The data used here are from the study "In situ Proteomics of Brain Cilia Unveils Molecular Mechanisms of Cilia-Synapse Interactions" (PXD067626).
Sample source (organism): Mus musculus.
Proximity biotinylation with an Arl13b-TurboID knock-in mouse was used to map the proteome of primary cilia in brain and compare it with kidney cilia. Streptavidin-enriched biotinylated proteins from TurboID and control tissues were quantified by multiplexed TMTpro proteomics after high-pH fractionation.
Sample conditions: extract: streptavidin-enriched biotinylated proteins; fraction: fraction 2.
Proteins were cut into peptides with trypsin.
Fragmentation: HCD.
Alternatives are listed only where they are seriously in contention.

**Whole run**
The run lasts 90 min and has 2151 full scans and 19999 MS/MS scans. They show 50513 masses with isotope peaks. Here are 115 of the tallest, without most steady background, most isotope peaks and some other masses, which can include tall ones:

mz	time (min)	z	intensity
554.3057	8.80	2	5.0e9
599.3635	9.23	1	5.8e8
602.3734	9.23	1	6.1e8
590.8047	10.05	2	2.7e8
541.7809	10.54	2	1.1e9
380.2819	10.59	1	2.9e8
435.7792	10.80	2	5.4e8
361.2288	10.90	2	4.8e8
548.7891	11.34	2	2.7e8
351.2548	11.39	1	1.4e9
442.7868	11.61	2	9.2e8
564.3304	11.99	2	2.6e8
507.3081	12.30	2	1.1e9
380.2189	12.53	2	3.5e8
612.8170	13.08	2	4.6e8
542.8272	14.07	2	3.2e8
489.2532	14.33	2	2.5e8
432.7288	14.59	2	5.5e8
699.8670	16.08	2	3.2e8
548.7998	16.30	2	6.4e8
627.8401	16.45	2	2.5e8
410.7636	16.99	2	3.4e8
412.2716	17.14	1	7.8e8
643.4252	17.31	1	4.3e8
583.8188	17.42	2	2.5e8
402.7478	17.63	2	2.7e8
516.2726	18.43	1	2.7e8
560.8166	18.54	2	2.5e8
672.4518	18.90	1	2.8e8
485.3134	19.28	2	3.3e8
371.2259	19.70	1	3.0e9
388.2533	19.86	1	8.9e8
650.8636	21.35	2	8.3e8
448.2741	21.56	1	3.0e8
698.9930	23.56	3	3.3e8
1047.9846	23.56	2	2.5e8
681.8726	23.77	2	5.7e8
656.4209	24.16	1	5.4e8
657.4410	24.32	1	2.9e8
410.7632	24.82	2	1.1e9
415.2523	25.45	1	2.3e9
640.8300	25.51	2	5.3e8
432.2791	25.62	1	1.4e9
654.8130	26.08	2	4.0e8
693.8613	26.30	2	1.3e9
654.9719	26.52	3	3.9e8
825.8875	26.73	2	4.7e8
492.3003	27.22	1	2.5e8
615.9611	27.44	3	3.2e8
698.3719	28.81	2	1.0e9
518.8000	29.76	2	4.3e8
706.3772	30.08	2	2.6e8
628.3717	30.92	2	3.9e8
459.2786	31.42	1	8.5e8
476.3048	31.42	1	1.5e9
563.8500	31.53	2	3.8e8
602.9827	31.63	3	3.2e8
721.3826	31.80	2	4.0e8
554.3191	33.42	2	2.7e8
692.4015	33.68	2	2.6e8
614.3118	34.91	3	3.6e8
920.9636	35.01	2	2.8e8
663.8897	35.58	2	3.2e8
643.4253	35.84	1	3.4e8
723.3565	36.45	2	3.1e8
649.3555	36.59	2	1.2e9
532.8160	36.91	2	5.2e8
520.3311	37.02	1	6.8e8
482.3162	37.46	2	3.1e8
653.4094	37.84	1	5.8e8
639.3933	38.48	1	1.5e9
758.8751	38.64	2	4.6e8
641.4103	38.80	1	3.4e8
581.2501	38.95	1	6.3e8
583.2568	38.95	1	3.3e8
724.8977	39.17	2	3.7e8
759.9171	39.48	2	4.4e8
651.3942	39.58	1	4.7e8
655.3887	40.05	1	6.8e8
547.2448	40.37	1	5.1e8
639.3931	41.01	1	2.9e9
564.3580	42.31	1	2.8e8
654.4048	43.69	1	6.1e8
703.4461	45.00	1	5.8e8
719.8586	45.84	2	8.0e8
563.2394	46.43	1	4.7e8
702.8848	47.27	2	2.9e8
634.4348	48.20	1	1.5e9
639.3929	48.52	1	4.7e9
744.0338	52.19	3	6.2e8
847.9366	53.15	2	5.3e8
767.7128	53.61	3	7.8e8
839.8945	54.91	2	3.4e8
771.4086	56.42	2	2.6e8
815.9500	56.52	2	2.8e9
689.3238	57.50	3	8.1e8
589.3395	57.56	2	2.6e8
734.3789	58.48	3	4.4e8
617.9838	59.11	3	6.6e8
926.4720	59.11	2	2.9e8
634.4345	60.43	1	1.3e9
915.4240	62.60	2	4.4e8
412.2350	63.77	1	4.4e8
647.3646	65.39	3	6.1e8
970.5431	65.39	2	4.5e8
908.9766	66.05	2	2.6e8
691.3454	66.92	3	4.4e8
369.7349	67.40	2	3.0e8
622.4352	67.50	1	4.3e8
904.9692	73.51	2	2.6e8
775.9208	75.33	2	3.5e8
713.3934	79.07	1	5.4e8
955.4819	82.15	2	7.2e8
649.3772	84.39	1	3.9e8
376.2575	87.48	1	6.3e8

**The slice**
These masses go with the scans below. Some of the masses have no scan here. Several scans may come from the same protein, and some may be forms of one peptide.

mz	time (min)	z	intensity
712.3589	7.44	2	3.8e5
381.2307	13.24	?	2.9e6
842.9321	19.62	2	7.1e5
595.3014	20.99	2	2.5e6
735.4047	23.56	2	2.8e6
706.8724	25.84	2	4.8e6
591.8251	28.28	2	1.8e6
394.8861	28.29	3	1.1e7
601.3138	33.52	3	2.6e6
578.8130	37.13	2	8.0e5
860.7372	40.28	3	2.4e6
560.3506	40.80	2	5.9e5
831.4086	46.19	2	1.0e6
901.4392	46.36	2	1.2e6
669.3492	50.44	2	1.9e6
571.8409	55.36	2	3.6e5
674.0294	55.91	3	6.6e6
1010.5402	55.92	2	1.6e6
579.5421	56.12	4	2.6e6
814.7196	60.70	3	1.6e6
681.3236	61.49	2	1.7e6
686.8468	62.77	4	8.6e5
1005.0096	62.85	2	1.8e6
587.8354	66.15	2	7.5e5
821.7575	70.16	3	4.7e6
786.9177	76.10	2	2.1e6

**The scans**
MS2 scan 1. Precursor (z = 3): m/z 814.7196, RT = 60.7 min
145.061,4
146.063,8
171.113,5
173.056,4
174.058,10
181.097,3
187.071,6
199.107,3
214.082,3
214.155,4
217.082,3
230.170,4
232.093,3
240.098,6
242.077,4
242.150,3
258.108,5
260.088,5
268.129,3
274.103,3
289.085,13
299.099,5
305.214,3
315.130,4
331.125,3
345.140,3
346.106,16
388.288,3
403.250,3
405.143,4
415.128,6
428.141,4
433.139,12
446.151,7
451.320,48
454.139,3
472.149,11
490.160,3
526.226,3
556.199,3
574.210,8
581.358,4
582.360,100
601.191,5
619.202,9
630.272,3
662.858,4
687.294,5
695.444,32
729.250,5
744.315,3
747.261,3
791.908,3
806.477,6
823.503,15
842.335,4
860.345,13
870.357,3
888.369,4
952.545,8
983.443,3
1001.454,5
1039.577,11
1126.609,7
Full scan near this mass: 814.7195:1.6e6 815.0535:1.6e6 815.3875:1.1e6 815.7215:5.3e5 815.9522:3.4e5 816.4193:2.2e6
Putative peptide: [+42.0106]-MDGSGEQLGSGGPTSSEQIMK[+304.2071]
Match confidence: 99%
Protein: Apoptosis regulator BAX (Bax, Q07813)
Annotated peaks:
451.320 → y1
582.360 → y2
695.444 → y3
823.503 → y4
952.545 → y5
1039.577 → y6
1126.609 → y7
662.858 → y9²⁺
791.908 → y13²⁺
174.058 → b1
289.085 → b2
346.106 → b3
433.139 → b4
490.160 → b5
619.202 → b6
747.261 → b7
860.345 → b8
806.477 → y4-NH3
415.128 → b4-H2O
472.149 → b5-H2O
601.191 → b6-H2O
729.250 → b7-H2O
842.335 → b8-H2O
146.063 → a1
405.143 → a4
145.061 → internal GS
171.113 → internal LG
173.056 → internal DG
181.097 → internal PT-H2O
187.071 → internal GE
199.107 → internal PT
214.155 → internal QL-CO
217.082 → internal SE
240.098 → internal EQ-H2O
242.077 → internal DGS-H2O
242.150 → internal QL
258.108 → internal EQ
260.088 → internal DGS
274.103 → internal SGE
315.130 → internal GEQ
331.125 → internal GSGE
345.140 → internal SEQ
630.272 → internal PTSSEQ
305.214 → tag ion

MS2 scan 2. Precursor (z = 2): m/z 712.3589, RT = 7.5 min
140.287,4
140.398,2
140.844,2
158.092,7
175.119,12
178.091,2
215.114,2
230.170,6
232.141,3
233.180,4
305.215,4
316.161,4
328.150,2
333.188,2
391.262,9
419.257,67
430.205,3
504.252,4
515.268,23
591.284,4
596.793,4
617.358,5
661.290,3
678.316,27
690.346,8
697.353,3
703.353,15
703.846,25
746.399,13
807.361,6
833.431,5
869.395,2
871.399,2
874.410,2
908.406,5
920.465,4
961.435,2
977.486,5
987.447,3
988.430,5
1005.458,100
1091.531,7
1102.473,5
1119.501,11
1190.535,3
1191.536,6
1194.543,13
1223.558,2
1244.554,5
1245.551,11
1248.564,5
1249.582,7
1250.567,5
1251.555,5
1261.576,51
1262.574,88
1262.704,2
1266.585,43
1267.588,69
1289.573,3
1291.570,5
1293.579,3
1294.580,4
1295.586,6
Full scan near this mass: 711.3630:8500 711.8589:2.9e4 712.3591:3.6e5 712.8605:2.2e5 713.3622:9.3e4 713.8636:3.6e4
Putative peptide: [+304.2071]-NPTESSGNTGR
Match confidence: 99%
Protein: Metabotropic glycine receptor (Gpr158, Q8C419)
Annotated peaks:
175.119 → y1
232.141 → y2
333.188 → y3
504.252 → y5
591.284 → y6
678.316 → y7
807.361 → y8
908.406 → y9
1005.458 → y10
419.257 → b1
617.358 → b3
746.399 → b4
833.431 → b5
920.465 → b6
977.486 → b7
1091.531 → b8
158.092 → y1-NH3
215.114 → y2-NH3
316.161 → y3-NH3
430.205 → y4-NH3
661.290 → y7-NH3
987.447 → y10-H2O
988.430 → y10-NH3
391.262 → a1
703.353 → p-H2O²⁺
703.846 → p-NH3²⁺
328.150 → internal PTE
305.215 → tag ion

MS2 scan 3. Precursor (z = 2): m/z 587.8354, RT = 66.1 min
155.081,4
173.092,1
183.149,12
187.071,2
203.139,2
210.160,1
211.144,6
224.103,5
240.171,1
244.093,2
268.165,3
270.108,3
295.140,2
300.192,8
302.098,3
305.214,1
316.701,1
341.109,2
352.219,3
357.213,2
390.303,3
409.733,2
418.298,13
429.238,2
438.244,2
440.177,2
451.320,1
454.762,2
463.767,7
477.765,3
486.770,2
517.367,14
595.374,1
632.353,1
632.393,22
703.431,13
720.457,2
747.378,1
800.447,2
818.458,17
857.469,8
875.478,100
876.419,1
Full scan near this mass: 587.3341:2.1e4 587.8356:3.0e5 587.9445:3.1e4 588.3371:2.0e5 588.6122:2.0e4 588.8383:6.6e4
Putative peptide: [+304.2071]-LVDADGPLA
Match confidence: 99%
Protein: Disintegrin and metalloproteinase domain-containing protein 10 (Adam10, O35598)
Annotated peaks:
203.139 → y2
300.192 → y3
357.213 → y4
418.298 → b1
517.367 → b2
632.393 → b3
703.431 → b4
818.458 → b5
875.478 → b6
800.447 → b5-H2O
857.469 → b6-H2O
390.303 → a1
155.081 → internal GP
183.149 → internal PL-CO
187.071 → internal DA
211.144 → internal PL
244.093 → internal ADG
268.165 → internal GPL
270.108 → internal DGP
302.098 → internal DAD
305.214 → tag ion

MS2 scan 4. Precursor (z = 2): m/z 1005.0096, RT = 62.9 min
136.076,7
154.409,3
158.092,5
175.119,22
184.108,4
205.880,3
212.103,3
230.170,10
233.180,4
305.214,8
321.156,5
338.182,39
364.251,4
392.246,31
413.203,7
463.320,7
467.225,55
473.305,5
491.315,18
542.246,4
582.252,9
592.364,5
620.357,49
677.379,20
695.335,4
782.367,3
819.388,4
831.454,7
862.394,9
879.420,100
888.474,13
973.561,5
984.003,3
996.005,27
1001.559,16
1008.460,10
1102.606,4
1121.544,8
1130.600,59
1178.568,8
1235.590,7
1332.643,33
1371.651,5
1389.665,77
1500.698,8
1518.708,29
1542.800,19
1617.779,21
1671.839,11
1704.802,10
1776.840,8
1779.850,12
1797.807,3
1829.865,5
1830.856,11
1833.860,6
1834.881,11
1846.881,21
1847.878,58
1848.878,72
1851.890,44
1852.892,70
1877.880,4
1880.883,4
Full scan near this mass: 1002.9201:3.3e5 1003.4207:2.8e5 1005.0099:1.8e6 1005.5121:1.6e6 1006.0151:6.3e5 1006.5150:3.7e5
Putative peptide: [+304.2071]-SVEGPGGLEPSLDEYR
Match confidence: 99%
Protein: Protein FAM171A2 (Fam171a2, A2A699)
Annotated peaks:
175.119 → y1
338.182 → y2
467.225 → y3
582.252 → y4
695.335 → y5
782.367 → y6
879.420 → y7
1008.460 → y8
1121.544 → y9
1178.568 → y10
1235.590 → y11
1332.643 → y12
1389.665 → y13
1518.708 → y14
1617.779 → y15
392.246 → b1
491.315 → b2
620.357 → b3
677.379 → b4
831.454 → b6
888.474 → b7
1001.559 → b8
1130.600 → b9
1542.800 → b13
1671.839 → b14
158.092 → y1-NH3
321.156 → y2-NH3
862.394 → y7-NH3
1371.651 → y13-H2O
1500.698 → y14-H2O
473.305 → b2-H2O
364.251 → a1
463.320 → a2
592.364 → a3
973.561 → a8
1102.606 → a9
996.005 → p-H2O²⁺
212.103 → internal GPG
413.203 → internal PSLD
542.246 → internal PSLDE
136.076 → Y immonium
305.214 → tag ion

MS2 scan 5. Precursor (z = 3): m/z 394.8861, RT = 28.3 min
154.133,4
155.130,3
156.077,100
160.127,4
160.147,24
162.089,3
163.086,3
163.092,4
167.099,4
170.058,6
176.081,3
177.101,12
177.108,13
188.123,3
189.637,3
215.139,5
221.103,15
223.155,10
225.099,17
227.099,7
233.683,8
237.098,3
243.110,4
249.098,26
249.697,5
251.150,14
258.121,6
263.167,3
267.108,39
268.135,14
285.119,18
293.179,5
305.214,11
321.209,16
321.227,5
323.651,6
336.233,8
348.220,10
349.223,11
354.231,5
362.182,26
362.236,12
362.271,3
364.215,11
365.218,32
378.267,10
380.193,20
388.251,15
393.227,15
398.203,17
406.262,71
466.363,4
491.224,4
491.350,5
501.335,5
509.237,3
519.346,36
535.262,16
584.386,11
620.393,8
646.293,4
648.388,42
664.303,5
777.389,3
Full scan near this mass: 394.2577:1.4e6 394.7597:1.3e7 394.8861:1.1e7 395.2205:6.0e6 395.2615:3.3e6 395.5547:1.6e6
Putative peptide: [+304.2071]-TLEHLEH
Match confidence: 99%
Protein: Exocyst complex component 6B (Exoc6b, A6H5Z3)
Annotated peaks:
156.077 → y1
285.119 → y2
398.203 → y3
535.262 → y4
268.135 → y4²⁺
664.303 → y5
777.389 → y6
406.262 → b1
519.346 → b2
648.388 → b3
393.227 → b4²⁺
267.108 → y2-H2O
380.193 → y3-H2O
646.293 → y5-H2O
323.651 → y5-H2O²⁺
501.335 → b2-H2O
378.267 → a1
491.350 → a2
620.393 → a3
223.155 → internal HL-CO
251.150 → internal HL
509.237 → internal EHLE
305.214 → tag ion

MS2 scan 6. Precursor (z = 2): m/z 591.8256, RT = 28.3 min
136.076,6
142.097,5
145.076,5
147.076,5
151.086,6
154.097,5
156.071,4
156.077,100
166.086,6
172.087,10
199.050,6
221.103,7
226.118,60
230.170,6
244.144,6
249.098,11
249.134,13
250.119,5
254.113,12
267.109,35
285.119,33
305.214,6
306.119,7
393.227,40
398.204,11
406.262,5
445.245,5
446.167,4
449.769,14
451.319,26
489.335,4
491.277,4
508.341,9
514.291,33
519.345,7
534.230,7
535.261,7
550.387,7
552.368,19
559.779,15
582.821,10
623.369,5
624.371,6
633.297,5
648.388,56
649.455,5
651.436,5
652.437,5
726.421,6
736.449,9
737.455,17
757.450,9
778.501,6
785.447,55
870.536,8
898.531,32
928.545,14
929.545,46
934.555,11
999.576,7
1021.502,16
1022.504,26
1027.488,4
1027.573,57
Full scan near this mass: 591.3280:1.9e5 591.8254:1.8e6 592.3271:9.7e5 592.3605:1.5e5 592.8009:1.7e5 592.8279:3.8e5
The same neutral mass as scan 5, at another charge and at about the same time. Shared peaks include that scan's b1, b2, b3, b4²⁺, y1, y2, y3 and y4.
Putative peptide: [+304.2071]-TLEHLEH
Match confidence: 99%
Protein: Exocyst complex component 6B (Exoc6b, A6H5Z3)
Annotated peaks:
156.077 → y1
285.119 → y2
398.204 → y3
535.261 → y4
406.262 → b1
519.345 → b2
648.388 → b3
785.447 → b4
393.227 → b4²⁺
898.531 → b5
449.769 → b5²⁺
1027.573 → b6
514.291 → b6²⁺
267.109 → y2-H2O
757.450 → a4
870.536 → a5
999.576 → a6
582.821 → p-H2O²⁺
305.214 → tag ion

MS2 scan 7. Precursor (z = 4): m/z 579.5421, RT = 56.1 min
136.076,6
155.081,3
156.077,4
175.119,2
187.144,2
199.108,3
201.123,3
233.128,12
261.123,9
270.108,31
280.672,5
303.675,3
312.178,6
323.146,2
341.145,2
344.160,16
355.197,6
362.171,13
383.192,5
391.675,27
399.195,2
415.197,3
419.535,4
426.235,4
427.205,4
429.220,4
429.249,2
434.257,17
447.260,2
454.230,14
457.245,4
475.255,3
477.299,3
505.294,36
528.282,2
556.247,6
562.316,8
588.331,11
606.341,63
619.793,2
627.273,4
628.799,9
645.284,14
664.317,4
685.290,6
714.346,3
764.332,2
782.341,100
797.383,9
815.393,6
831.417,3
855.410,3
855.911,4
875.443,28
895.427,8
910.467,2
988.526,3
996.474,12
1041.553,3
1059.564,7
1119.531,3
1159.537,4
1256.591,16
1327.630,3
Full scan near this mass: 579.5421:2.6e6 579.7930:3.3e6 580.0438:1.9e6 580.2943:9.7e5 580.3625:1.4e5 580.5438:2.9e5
Putative peptide: [+304.2071]-EATPGDIAPYTIPEEDRH
Match confidence: 99%
Protein: Importin-7 (Ipo7, Q9EPL8)
Annotated peaks:
156.077 → y1
312.178 → y2
427.205 → y3
556.247 → y4
685.290 → y5
782.341 → y6
391.675 → y6²⁺
895.427 → y7
996.474 → y8
1159.537 → y9
1256.591 → y10
628.799 → y10²⁺
419.535 → y10³⁺
1327.630 → y11
664.317 → y11²⁺
855.410 → y15²⁺
434.257 → b1
505.294 → b2
606.341 → b3
875.443 → b6
988.526 → b7
1059.564 → b8
764.332 → y6-H2O
619.793 → y10-H2O²⁺
588.331 → b3-H2O
1041.553 → b8-H2O
477.299 → a2
155.081 → internal PG
199.108 → internal TP
233.128 → internal PY-CO
261.123 → internal PY
270.108 → internal PGD
344.160 → internal PYT-H2O
362.171 → internal PYT
383.192 → internal PGDI
454.230 → internal PGDIA
475.255 → internal PYTI
627.273 → internal PEEDR
136.076 → Y immonium
855.911 → y15²⁺ isotope

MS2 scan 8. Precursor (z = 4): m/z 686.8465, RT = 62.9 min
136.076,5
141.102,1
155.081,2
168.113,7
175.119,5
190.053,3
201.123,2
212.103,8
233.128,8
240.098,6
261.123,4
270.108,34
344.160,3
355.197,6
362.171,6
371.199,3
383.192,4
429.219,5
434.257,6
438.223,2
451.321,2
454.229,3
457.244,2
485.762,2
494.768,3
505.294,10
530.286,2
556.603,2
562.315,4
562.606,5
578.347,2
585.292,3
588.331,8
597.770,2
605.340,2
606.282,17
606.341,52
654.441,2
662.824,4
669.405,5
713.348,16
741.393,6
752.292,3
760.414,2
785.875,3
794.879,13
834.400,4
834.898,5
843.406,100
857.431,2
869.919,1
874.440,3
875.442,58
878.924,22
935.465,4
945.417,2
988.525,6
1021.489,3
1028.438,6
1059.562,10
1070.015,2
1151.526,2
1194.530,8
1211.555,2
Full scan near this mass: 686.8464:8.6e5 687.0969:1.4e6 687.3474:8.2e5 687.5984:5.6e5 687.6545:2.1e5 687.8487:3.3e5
Relative to scan 7, the neutral mass is about 429.22 Da heavier. The peaks in common include scan 7's b1, b2, b3, b6, b7 and b8. Shifted by that mass, divided by the ion's charge: that scan's y1 to 585.292 (y4 here), y2 to 741.393 (y5 here), y6 to 1211.555 (y9 here), y6²⁺ to 606.282 (y9²⁺ here), y10²⁺ to 843.406 (y13²⁺ here).
Putative peptide: [+304.2071]-EATPGDIAPYTIPEEDRHC[+57.0215]IR
Match confidence: 99%
Protein: Importin-7 (Ipo7, Q9EPL8)
Annotated peaks:
175.119 → y1
585.292 → y4
741.393 → y5
371.199 → y5²⁺
1211.555 → y9
606.282 → y9²⁺
662.824 → y10²⁺
713.348 → y11²⁺
794.879 → y12²⁺
843.406 → y13²⁺
562.606 → y13³⁺
878.924 → y14²⁺
935.465 → y15²⁺
1021.489 → y17²⁺
1070.015 → y18²⁺
434.257 → b1
505.294 → b2
606.341 → b3
760.414 → b5
875.442 → b6
988.525 → b7
1059.562 → b8
1194.530 → y9-NH3
597.770 → y9-NH3²⁺
785.875 → y12-H2O²⁺
834.400 → y13-H2O²⁺
834.898 → y13-NH3²⁺
869.919 → y14-H2O²⁺
588.331 → b3-H2O
578.347 → a3
155.081 → internal PG
233.128 → internal PY-CO
261.123 → internal PY
270.108 → internal PGD
344.160 → internal PYT-H2O
362.171 → internal PYT
383.192 → internal PGDI
454.229 → internal PGDIA
136.076 → Y immonium

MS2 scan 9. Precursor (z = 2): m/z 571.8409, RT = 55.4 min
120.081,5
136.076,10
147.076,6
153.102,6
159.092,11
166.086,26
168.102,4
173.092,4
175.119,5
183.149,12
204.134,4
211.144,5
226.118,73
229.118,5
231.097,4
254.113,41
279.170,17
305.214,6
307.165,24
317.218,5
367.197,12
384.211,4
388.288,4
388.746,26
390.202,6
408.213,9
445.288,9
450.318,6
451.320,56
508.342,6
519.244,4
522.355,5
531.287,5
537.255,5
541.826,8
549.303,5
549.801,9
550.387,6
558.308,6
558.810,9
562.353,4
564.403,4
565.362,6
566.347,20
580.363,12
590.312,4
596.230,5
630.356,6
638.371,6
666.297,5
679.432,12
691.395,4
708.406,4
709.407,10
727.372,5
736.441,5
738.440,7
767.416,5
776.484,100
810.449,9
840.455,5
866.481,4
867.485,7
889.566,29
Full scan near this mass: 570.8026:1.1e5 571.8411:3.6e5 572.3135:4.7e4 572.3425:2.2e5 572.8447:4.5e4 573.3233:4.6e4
Putative peptide: no confident match

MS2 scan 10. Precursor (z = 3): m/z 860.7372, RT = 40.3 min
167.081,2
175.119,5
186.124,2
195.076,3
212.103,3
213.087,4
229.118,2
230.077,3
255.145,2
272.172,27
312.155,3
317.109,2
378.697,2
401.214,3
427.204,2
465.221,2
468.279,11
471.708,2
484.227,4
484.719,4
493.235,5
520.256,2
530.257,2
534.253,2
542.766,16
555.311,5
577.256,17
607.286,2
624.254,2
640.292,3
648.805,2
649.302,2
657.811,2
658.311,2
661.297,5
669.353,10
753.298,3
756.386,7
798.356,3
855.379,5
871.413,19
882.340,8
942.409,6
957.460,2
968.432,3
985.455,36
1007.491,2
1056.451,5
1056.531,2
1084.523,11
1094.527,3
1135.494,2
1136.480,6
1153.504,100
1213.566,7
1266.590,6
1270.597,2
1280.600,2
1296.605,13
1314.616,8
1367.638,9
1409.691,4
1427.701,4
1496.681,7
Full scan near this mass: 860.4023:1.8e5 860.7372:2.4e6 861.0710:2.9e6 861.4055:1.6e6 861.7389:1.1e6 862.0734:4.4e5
Putative peptide: [+304.2071]-YSNSDNVETIPNSGHMEEPR
Match confidence: 99%
Protein: Metabotropic glycine receptor (Gpr158, Q8C419)
Annotated peaks:
175.119 → y1
272.172 → y2
401.214 → y3
530.257 → y4
661.297 → y5
798.356 → y6
855.379 → y7
942.409 → y8
471.708 → y8²⁺
1056.451 → y9
1153.504 → y10
577.256 → y10²⁺
1266.590 → y11
1367.638 → y12
1496.681 → y13
468.279 → b1
555.311 → b2
669.353 → b3
756.386 → b4
871.413 → b5
985.455 → b6
1084.523 → b7
1213.566 → b8
1314.616 → b9
1427.701 → b10
255.145 → y2-NH3
1135.494 → y10-H2O
1136.480 → y10-NH3
968.432 → b6-NH3
1296.605 → b9-H2O
1409.691 → b10-H2O
957.460 → a6
1056.531 → a7
212.103 → internal PN
229.118 → internal VE
230.077 → internal DN
317.109 → internal NSD
624.254 → internal PNSGHM

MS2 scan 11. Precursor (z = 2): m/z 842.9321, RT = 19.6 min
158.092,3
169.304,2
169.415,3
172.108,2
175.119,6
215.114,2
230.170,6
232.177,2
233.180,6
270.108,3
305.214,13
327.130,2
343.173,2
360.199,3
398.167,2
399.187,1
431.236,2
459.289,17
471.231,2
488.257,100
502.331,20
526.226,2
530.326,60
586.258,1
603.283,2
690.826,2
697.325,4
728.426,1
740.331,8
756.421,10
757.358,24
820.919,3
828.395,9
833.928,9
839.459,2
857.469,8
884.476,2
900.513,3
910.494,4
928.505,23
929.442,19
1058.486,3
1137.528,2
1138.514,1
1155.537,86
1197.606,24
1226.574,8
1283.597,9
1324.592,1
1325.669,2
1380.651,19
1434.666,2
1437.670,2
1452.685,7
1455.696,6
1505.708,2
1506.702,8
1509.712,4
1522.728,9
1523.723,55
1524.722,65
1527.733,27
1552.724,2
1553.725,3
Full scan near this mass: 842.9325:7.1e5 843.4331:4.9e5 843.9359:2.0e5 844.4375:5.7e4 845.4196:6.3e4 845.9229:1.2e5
Putative peptide: [+304.2071]-PGAPETAPGDGAGAGR
Match confidence: 99%
Protein: a variant or close relative of Rho-associated protein kinase 2 (Rock2, P70336)
Annotated peaks:
175.119 → y1
360.199 → y4
431.236 → y5
488.257 → y6
603.283 → y7
757.358 → y9
828.395 → y10
929.442 → y11
1058.486 → y12
1155.537 → y13
1226.574 → y14
1283.597 → y15
459.289 → b2
530.326 → b3
756.421 → b5
857.469 → b6
928.505 → b7
1197.606 → b10
1325.669 → b12
158.092 → y1-NH3
215.114 → y2-NH3
343.173 → y4-NH3
471.231 → y6-NH3
586.258 → y7-NH3
740.331 → y9-NH3
1137.528 → y13-H2O
1138.514 → y13-NH3
839.459 → b6-H2O
910.494 → b7-H2O
502.331 → a3
728.426 → a5
900.513 → a7
833.928 → p-H2O²⁺
270.108 → internal PGD
327.130 → internal PGDG
398.167 → internal PGDGA
399.187 → internal APET
305.214 → tag ion

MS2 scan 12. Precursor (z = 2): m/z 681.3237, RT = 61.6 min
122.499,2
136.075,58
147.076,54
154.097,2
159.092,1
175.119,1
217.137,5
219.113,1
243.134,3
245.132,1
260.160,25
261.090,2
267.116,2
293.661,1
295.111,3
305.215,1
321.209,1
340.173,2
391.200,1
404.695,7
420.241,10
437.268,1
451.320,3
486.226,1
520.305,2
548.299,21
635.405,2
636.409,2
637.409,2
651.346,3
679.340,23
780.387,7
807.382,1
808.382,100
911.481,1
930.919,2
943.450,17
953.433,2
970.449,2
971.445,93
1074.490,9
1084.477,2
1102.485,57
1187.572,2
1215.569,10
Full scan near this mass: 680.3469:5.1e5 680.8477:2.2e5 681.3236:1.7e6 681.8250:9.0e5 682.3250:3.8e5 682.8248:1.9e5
Putative peptide: [+304.2071]-DQMEYMLQ
Match confidence: 99%
Protein: Importin-7 (Ipo7, Q9EPL8)
Annotated peaks:
147.076 → y1
260.160 → y2
391.200 → y3
420.241 → b1
548.299 → b2
679.340 → b3
808.382 → b4
971.445 → b5
1102.485 → b6
1215.569 → b7
243.134 → y2-NH3
953.433 → b5-H2O
1084.477 → b6-H2O
520.305 → a2
651.346 → a3
780.387 → a4
943.450 → a5
1074.490 → a6
1187.572 → a7
217.137 → internal ML-CO
245.132 → internal ML
261.090 → internal ME
267.116 → internal YM-CO
295.111 → internal YM
136.075 → Y immonium
305.215 → tag ion

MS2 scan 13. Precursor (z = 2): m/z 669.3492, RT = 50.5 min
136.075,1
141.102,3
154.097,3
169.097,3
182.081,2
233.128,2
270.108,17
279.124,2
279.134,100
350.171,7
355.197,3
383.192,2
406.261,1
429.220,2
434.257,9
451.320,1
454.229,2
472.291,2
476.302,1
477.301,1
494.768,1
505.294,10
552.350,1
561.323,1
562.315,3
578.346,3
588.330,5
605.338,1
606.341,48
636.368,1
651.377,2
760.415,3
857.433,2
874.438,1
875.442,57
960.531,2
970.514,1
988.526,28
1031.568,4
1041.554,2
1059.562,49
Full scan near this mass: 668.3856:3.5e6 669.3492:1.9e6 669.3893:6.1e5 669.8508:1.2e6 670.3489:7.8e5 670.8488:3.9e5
Relative to scan 7, the neutral mass is about 977.46 Da lighter. Shared peaks include that scan's b1, b2, b3, b6, b7 and b8. Shifted by that mass: that scan's y9 to 182.081 (y1 here), y10 to 279.134 (y2 here), y11 to 350.171 (y3 here).
Putative peptide: [+304.2071]-EATPGDIAPY
Match confidence: 99%
Protein: Importin-7 (Ipo7, Q9EPL8)
Annotated peaks:
182.081 → y1
279.134 → y2
350.171 → y3
434.257 → b1
505.294 → b2
606.341 → b3
760.415 → b5
875.442 → b6
988.526 → b7
1059.562 → b8
588.330 → b3-H2O
857.433 → b6-H2O
970.514 → b7-H2O
1041.554 → b8-H2O
406.261 → a1
477.301 → a2
578.346 → a3
960.531 → a7
1031.568 → a8
141.102 → internal AP-CO
169.097 → internal AP
270.108 → internal PGD
383.192 → internal PGDI
454.229 → internal PGDIA
136.075 → Y immonium

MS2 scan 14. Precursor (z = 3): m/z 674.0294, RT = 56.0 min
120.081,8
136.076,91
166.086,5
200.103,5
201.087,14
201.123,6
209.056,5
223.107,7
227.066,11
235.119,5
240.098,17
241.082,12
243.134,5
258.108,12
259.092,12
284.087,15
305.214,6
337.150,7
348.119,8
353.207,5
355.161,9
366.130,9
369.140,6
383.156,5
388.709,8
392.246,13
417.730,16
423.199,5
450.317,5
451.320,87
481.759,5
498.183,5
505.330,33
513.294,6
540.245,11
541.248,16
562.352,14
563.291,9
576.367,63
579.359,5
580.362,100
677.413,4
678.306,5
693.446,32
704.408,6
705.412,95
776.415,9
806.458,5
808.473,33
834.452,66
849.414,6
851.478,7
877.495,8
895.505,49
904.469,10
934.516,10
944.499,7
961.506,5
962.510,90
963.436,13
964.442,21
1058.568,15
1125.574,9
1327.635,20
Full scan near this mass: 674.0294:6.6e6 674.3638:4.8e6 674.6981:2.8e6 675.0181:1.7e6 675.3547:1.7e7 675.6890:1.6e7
Putative peptide: [+304.2071]-SIAEEQYSDLEK[+304.2071]
Match confidence: 99%
Protein: Rho-associated protein kinase 2 (Rock2, P70336)
Annotated peaks:
451.320 → y1
580.362 → y2
693.446 → y3
808.473 → y4
895.505 → y5
1058.568 → y6
392.246 → b1
505.330 → b2
576.367 → b3
705.412 → b4
834.452 → b5
962.510 → b6
1125.574 → b7
1327.635 → b9
562.352 → y2-H2O
877.495 → y5-H2O
944.499 → b6-H2O
677.413 → a4
806.458 → a5
934.516 → a6
201.087 → internal AE
240.098 → internal EQ-H2O
241.082 → internal EE-H2O
243.134 → internal LE
258.108 → internal EQ
259.092 → internal EE
348.119 → internal YSD-H2O
366.130 → internal YSD
136.076 → Y immonium
305.214 → tag ion

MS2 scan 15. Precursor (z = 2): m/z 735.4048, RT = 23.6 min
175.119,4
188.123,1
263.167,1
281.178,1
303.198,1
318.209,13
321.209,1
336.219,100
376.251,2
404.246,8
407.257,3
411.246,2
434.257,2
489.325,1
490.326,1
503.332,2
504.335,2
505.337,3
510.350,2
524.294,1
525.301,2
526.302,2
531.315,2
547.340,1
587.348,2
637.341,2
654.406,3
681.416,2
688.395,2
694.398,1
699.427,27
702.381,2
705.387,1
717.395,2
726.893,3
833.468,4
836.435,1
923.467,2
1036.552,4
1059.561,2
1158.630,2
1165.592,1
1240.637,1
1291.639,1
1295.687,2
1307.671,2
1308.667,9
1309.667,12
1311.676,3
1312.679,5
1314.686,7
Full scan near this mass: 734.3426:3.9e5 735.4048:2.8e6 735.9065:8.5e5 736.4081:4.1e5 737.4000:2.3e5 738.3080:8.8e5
Putative peptide: [+304.2071]-ELSAQPEVHR
Match confidence: 90%
Protein: Phosphatidylinositol-3-phosphatase SAC1 (Sacm1l, Q9EP69)
Annotated peaks:
175.119 → y1
411.246 → y3
637.341 → y5
836.435 → y7
923.467 → y8
1036.552 → y9
434.257 → b1
547.340 → b2
833.468 → b5
1059.561 → b7
1158.630 → b8
1295.687 → b9
726.893 → p-NH3²⁺

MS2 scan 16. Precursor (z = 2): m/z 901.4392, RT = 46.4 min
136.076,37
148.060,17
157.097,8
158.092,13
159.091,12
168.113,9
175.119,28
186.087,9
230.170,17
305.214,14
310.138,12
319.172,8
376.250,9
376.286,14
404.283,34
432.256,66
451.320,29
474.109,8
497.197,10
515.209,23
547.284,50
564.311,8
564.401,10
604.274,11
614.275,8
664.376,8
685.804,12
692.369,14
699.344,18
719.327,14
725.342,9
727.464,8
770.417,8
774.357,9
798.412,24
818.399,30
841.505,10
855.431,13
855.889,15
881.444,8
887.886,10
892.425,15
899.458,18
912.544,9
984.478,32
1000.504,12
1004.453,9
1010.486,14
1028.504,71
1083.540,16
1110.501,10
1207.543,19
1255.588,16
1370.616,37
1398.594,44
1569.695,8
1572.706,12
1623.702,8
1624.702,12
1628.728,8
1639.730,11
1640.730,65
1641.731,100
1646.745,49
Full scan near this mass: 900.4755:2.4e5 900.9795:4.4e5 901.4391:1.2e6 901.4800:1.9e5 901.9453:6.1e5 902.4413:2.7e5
Putative peptide: [+304.2071]-VC[+57.0215]QYEVGDDLSGR
Match confidence: 99%
Protein: Spectrin alpha chain, non-erythrocytic 1 (Sptan1, A3KGU9)
Annotated peaks:
175.119 → y1
319.172 → y3
432.256 → y4
547.284 → y5
719.327 → y7
818.399 → y8
1110.501 → y10
1398.594 → y12
404.283 → b1
564.311 → b2
692.369 → b3
855.431 → b4
984.478 → b5
1083.540 → b6
1255.588 → b8
1370.616 → b9
158.092 → y1-NH3
376.286 → a1
664.376 → a3
892.425 → p-H2O²⁺
157.097 → internal VG
136.076 → Y immonium
305.214 → tag ion

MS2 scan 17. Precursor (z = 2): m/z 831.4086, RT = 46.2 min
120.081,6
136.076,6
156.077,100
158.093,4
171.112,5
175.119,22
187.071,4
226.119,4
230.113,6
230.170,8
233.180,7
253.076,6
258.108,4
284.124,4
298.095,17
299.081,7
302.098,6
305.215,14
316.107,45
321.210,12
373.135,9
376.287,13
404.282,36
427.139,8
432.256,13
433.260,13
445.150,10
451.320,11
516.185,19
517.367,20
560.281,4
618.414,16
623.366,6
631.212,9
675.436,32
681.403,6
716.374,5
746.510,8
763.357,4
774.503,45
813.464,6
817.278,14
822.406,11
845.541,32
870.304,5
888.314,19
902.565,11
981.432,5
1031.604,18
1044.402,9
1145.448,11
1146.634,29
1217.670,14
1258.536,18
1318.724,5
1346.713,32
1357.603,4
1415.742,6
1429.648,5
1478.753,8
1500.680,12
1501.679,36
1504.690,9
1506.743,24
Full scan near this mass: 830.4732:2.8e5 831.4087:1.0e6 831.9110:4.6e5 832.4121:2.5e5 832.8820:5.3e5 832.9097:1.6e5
Putative peptide: [+304.2071]-VLTGVAGEDAEC[+57.0215]H
Match confidence: 99%
Protein: Importin-7 (Ipo7, Q9EPL8)
Annotated peaks:
156.077 → y1
316.107 → y2
445.150 → y3
516.185 → y4
631.212 → y5
817.278 → y7
888.314 → y8
1044.402 → y10
1145.448 → y11
1258.536 → y12
404.282 → b1
517.367 → b2
618.414 → b3
675.436 → b4
774.503 → b5
845.541 → b6
902.565 → b7
1031.604 → b8
1146.634 → b9
1217.670 → b10
1346.713 → b11
1506.743 → b12
298.095 → y2-H2O
427.139 → y3-H2O
870.304 → y8-H2O
376.287 → a1
746.510 → a5
1318.724 → a11
1478.753 → a12
822.406 → p-H2O²⁺
171.112 → internal VA
187.071 → internal GE
258.108 → internal AGE
302.098 → internal GED
373.135 → internal AGED
305.215 → tag ion

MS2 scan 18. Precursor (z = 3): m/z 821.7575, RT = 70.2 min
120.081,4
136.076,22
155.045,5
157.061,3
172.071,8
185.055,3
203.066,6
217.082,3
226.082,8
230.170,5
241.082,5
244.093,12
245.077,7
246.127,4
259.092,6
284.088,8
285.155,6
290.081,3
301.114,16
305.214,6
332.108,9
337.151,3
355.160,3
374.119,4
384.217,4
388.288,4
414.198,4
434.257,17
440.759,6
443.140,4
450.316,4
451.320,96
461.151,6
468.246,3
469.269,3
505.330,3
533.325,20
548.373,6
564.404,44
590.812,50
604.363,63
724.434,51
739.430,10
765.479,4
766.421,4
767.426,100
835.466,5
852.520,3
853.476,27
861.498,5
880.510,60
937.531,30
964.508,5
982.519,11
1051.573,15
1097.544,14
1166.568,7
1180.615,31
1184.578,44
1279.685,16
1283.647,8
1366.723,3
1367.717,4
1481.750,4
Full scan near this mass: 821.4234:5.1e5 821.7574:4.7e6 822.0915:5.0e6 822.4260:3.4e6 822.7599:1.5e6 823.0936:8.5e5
Putative peptide: [+304.2071]-EVAYLGNEVSDEEC[+57.0215]LK[+304.2071]
Match confidence: 99%
Protein: N-acylneuraminate cytidylyltransferase (Cmas, Q99KK2)
Annotated peaks:
451.320 → y1
564.404 → y2
724.434 → y3
853.476 → y4
982.519 → y5
1097.544 → y6
1184.578 → y7
1283.647 → y8
434.257 → b1
533.325 → b2
604.363 → b3
767.426 → b4
880.510 → b5
937.531 → b6
1051.573 → b7
1180.615 → b8
1279.685 → b9
1366.723 → b10
1481.750 → b11
835.466 → y4-H2O
964.508 → y5-H2O
1166.568 → y7-H2O
505.330 → a2
739.430 → a4
852.520 → a5
172.071 → internal GN
185.055 → internal SD-H2O
203.066 → internal SD
217.082 → internal DE-CO
226.082 → internal NE-H2O
241.082 → internal EE-H2O
244.093 → internal NE
245.077 → internal DE
259.092 → internal EE
285.155 → internal LGN
290.081 → internal EC[+57.0215]
301.114 → internal GNE
332.108 → internal SDE
374.119 → internal DEE
414.198 → internal LGNE
461.151 → internal SDEE
136.076 → Y immonium
305.214 → tag ion
1367.717 → b10 isotope

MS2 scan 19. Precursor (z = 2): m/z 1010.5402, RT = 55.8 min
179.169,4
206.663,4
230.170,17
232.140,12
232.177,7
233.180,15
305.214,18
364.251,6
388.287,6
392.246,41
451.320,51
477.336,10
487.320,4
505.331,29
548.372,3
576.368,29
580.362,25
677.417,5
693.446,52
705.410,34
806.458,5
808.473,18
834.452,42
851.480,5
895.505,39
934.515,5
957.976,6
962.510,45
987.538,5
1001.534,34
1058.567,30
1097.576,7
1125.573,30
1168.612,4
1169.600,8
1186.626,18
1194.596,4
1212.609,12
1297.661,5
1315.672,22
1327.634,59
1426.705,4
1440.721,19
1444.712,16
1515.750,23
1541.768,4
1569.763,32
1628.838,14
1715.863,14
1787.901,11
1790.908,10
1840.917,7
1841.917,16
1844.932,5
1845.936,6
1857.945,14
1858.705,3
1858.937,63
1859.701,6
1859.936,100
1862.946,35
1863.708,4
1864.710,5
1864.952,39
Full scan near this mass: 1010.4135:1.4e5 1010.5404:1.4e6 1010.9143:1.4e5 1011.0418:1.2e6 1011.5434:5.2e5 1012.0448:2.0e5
Same neutral mass as scan 14, at another charge and at about the same time. Recurring here: scan 14's b7, b9, y1, y2, y3, y4, y5 and y6.
Putative peptide: [+304.2071]-SIAEEQYSDLEK[+304.2071]
Match confidence: 99%
Protein: Rho-associated protein kinase 2 (Rock2, P70336)
Annotated peaks:
451.320 → y1
580.362 → y2
693.446 → y3
808.473 → y4
895.505 → y5
1058.567 → y6
1186.626 → y7
1315.672 → y8
1444.712 → y9
1515.750 → y10
1628.838 → y11
392.246 → b1
505.331 → b2
576.368 → b3
705.410 → b4
834.452 → b5
962.510 → b6
1125.573 → b7
1212.609 → b8
1327.634 → b9
1440.721 → b10
1569.763 → b11
1168.612 → y7-H2O
1169.600 → y7-NH3
1297.661 → y8-H2O
1426.705 → y9-H2O
487.320 → b2-H2O
1194.596 → b8-H2O
364.251 → a1
477.336 → a2
548.372 → a3
677.417 → a4
806.458 → a5
934.515 → a6
1097.576 → a7
1541.768 → a11
1001.534 → p-H2O²⁺
305.214 → tag ion

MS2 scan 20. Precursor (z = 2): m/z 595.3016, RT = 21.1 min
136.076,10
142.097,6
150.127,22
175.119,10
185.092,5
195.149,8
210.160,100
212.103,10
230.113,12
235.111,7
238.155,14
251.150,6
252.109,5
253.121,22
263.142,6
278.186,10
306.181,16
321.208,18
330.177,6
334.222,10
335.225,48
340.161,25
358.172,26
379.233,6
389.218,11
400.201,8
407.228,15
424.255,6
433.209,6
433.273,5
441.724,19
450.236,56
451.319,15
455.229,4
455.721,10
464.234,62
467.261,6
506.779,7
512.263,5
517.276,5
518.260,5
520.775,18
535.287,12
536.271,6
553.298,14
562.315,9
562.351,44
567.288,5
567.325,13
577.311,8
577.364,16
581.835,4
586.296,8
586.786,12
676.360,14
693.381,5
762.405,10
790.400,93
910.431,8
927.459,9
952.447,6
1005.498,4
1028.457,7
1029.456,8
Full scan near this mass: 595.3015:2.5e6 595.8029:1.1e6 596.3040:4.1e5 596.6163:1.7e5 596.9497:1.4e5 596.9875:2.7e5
Putative peptide: [+304.2071]-QENNHLM
Match confidence: 95%
Protein: Rho-associated protein kinase 2 (Rock2, P70336)
Annotated peaks:
263.142 → y2
400.201 → y3
433.273 → b1
562.315 → b2
676.360 → b3
790.400 → b4
927.459 → b5
464.234 → b5²⁺
520.775 → b6²⁺
910.431 → b5-NH3
455.229 → b5-H2O²⁺
455.721 → b5-NH3²⁺
512.263 → b6-NH3²⁺
762.405 → a4
586.296 → p-H2O²⁺
586.786 → p-NH3²⁺

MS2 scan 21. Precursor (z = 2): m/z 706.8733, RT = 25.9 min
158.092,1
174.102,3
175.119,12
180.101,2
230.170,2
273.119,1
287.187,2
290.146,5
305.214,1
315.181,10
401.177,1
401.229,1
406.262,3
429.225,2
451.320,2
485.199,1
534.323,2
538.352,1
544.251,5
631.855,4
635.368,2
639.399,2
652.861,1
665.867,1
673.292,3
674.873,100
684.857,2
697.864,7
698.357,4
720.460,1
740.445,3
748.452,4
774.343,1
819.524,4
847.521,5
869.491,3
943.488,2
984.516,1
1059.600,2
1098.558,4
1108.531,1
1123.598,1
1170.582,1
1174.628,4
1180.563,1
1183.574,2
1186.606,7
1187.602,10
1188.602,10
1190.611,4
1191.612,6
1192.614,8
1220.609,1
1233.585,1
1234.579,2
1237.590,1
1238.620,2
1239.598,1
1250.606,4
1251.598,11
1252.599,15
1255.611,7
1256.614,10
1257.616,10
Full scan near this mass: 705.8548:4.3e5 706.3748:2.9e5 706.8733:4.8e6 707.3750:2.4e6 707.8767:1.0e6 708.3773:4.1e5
Putative peptide: [+304.2071]-TQTLVM[+15.9949]EDR
Match confidence: 99%
Protein: Metabotropic glycine receptor (Gpr158, Q8C419)
Annotated peaks:
175.119 → y1
290.146 → y2
406.262 → b1
534.323 → b2
635.368 → b3
748.452 → b4
847.521 → b5
1123.598 → b7
1238.620 → b8
158.092 → y1-NH3
273.119 → y2-NH3
401.177 → y3-H2O
943.488 → y8-CH4SO
1059.600 → b7-CH4SO
1174.628 → b8-CH4SO
1220.609 → b8-H2O
720.460 → a4
819.524 → a5
674.873 → p-CH4SO²⁺
697.864 → p-H2O²⁺
698.357 → p-NH3²⁺
305.214 → tag ion

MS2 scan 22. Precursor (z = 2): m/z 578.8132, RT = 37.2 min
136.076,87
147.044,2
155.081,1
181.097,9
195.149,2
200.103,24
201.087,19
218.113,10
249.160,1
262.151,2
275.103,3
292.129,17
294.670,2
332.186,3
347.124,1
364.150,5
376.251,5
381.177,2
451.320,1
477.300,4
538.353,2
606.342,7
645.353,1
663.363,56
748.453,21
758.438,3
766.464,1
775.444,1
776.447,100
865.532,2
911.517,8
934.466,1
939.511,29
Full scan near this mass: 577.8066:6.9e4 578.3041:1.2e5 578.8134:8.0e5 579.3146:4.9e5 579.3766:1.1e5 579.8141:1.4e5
Putative peptide: [+304.2071]-ATEGLYQA
Match confidence: 99%
Protein: Metabotropic glycine receptor (Gpr158, Q8C419)
Annotated peaks:
218.113 → y2
381.177 → y3
376.251 → b1
477.300 → b2
606.342 → b3
663.363 → b4
776.447 → b5
939.511 → b6
200.103 → y2-H2O
201.087 → y2-NH3
364.150 → y3-NH3
645.353 → b4-H2O
758.438 → b5-H2O
748.453 → a5
911.517 → a6
292.129 → internal YQ
136.076 → Y immonium

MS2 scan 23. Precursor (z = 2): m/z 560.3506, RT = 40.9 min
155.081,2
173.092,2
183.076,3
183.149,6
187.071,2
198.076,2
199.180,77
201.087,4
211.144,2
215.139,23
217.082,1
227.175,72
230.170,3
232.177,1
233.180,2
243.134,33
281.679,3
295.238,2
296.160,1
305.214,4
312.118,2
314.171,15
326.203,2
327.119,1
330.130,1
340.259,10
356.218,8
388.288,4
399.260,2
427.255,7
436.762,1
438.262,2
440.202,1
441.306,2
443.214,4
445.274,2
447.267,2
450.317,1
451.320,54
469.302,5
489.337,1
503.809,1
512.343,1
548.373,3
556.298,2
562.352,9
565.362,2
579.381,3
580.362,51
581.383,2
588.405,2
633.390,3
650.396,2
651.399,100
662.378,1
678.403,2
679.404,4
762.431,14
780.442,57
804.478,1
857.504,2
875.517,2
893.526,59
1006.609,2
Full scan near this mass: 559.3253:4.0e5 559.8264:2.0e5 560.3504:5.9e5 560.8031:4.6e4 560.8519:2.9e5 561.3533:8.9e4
Putative peptide: LLLEAEK[+304.2071]
Match confidence: 95%
Competing matches: IILEAEK[+304.2071] 5%
The I/L forms fit the peaks equally well.
Protein: Rho-associated protein kinase 2 (Rock2, P70336) (or a close relative)
Annotated peaks (first sequence):
451.320 → y1
580.362 → y2
651.399 → y3
780.442 → y4
893.526 → y5
447.267 → y5²⁺
1006.609 → y6
503.809 → y6²⁺
227.175 → b2
340.259 → b3
469.302 → b4
562.352 → y2-H2O
633.390 → y3-H2O
762.431 → y4-H2O
875.517 → y5-H2O
438.262 → y5-H2O²⁺
199.180 → a2
441.306 → a4
173.092 → internal EA-CO
183.076 → internal EA-H2O
201.087 → internal EA
215.139 → internal LE-CO
243.134 → internal LE
296.160 → internal LEA-H2O
312.118 → internal EAE-H2O
314.171 → internal LEA
330.130 → internal EAE
356.218 → internal LLE
427.255 → internal LLEA
443.214 → internal LEAE
305.214 → tag ion

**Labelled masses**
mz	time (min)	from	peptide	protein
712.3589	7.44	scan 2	[+304.2071]-NPTESSGNTGR	Gpr158
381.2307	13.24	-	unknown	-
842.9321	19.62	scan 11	[+304.2071]-PGAPETAPGDGAGAGR	a variant or close relative of Rock2
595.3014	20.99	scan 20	[+304.2071]-QENNHLM	Rock2
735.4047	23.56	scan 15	[+304.2071]-ELSAQPEVHR	Sacm1l
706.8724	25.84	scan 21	[+304.2071]-TQTLVM[+15.9949]EDR	Gpr158
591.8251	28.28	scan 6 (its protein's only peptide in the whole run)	[+304.2071]-TLEHLEH	Exoc6b (rests on one peptide)
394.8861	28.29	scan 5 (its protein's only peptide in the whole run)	[+304.2071]-TLEHLEH	Exoc6b (rests on one peptide)
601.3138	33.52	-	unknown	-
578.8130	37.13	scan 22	[+304.2071]-ATEGLYQA	Gpr158
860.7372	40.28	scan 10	[+304.2071]-YSNSDNVETIPNSGHMEEPR	Gpr158
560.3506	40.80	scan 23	LLLEAEK[+304.2071]	Rock2 (or a close relative)
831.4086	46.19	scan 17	[+304.2071]-VLTGVAGEDAEC[+57.0215]H	Ipo7
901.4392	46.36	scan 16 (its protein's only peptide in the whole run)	[+304.2071]-VC[+57.0215]QYEVGDDLSGR	Sptan1 (rests on one peptide)
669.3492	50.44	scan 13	[+304.2071]-EATPGDIAPY	Ipo7
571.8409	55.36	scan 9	unknown	-
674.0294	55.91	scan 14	[+304.2071]-SIAEEQYSDLEK[+304.2071]	Rock2
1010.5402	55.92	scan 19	[+304.2071]-SIAEEQYSDLEK[+304.2071]	Rock2
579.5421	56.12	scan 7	[+304.2071]-EATPGDIAPYTIPEEDRH	Ipo7
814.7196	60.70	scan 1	[+42.0106]-MDGSGEQLGSGGPTSSEQIMK[+304.2071]	Bax
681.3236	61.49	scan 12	[+304.2071]-DQMEYMLQ	Ipo7
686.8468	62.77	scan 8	[+304.2071]-EATPGDIAPYTIPEEDRHC[+57.0215]IR	Ipo7
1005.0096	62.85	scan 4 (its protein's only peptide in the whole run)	[+304.2071]-SVEGPGGLEPSLDEYR	Fam171a2 (rests on one peptide)
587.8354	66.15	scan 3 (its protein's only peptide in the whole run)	[+304.2071]-LVDADGPLA	Adam10 (rests on one peptide)
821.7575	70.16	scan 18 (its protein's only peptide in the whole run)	[+304.2071]-EVAYLGNEVSDEEC[+57.0215]LK[+304.2071]	Cmas (rests on one peptide)
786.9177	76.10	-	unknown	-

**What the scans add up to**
- Scans 2, 10, 21 and 22: 4 peptides of Metabotropic glycine receptor (Gpr158, Q8C419). These scans cover residues 791-801, 920-928, 943-962 and 1048-1055 of its 1200 residues.
- Scans 7, 8, 12, 13 and 17: 5 peptides of Importin-7 (Ipo7, Q9EPL8). These scans cover residues 72-92, 451-458 and 725-737 of its 1038 residues.
- Scans 11, 14, 19, 20 and 23: 4 peptides of Rho-associated protein kinase 2 (Rock2, P70336) or of its close relatives.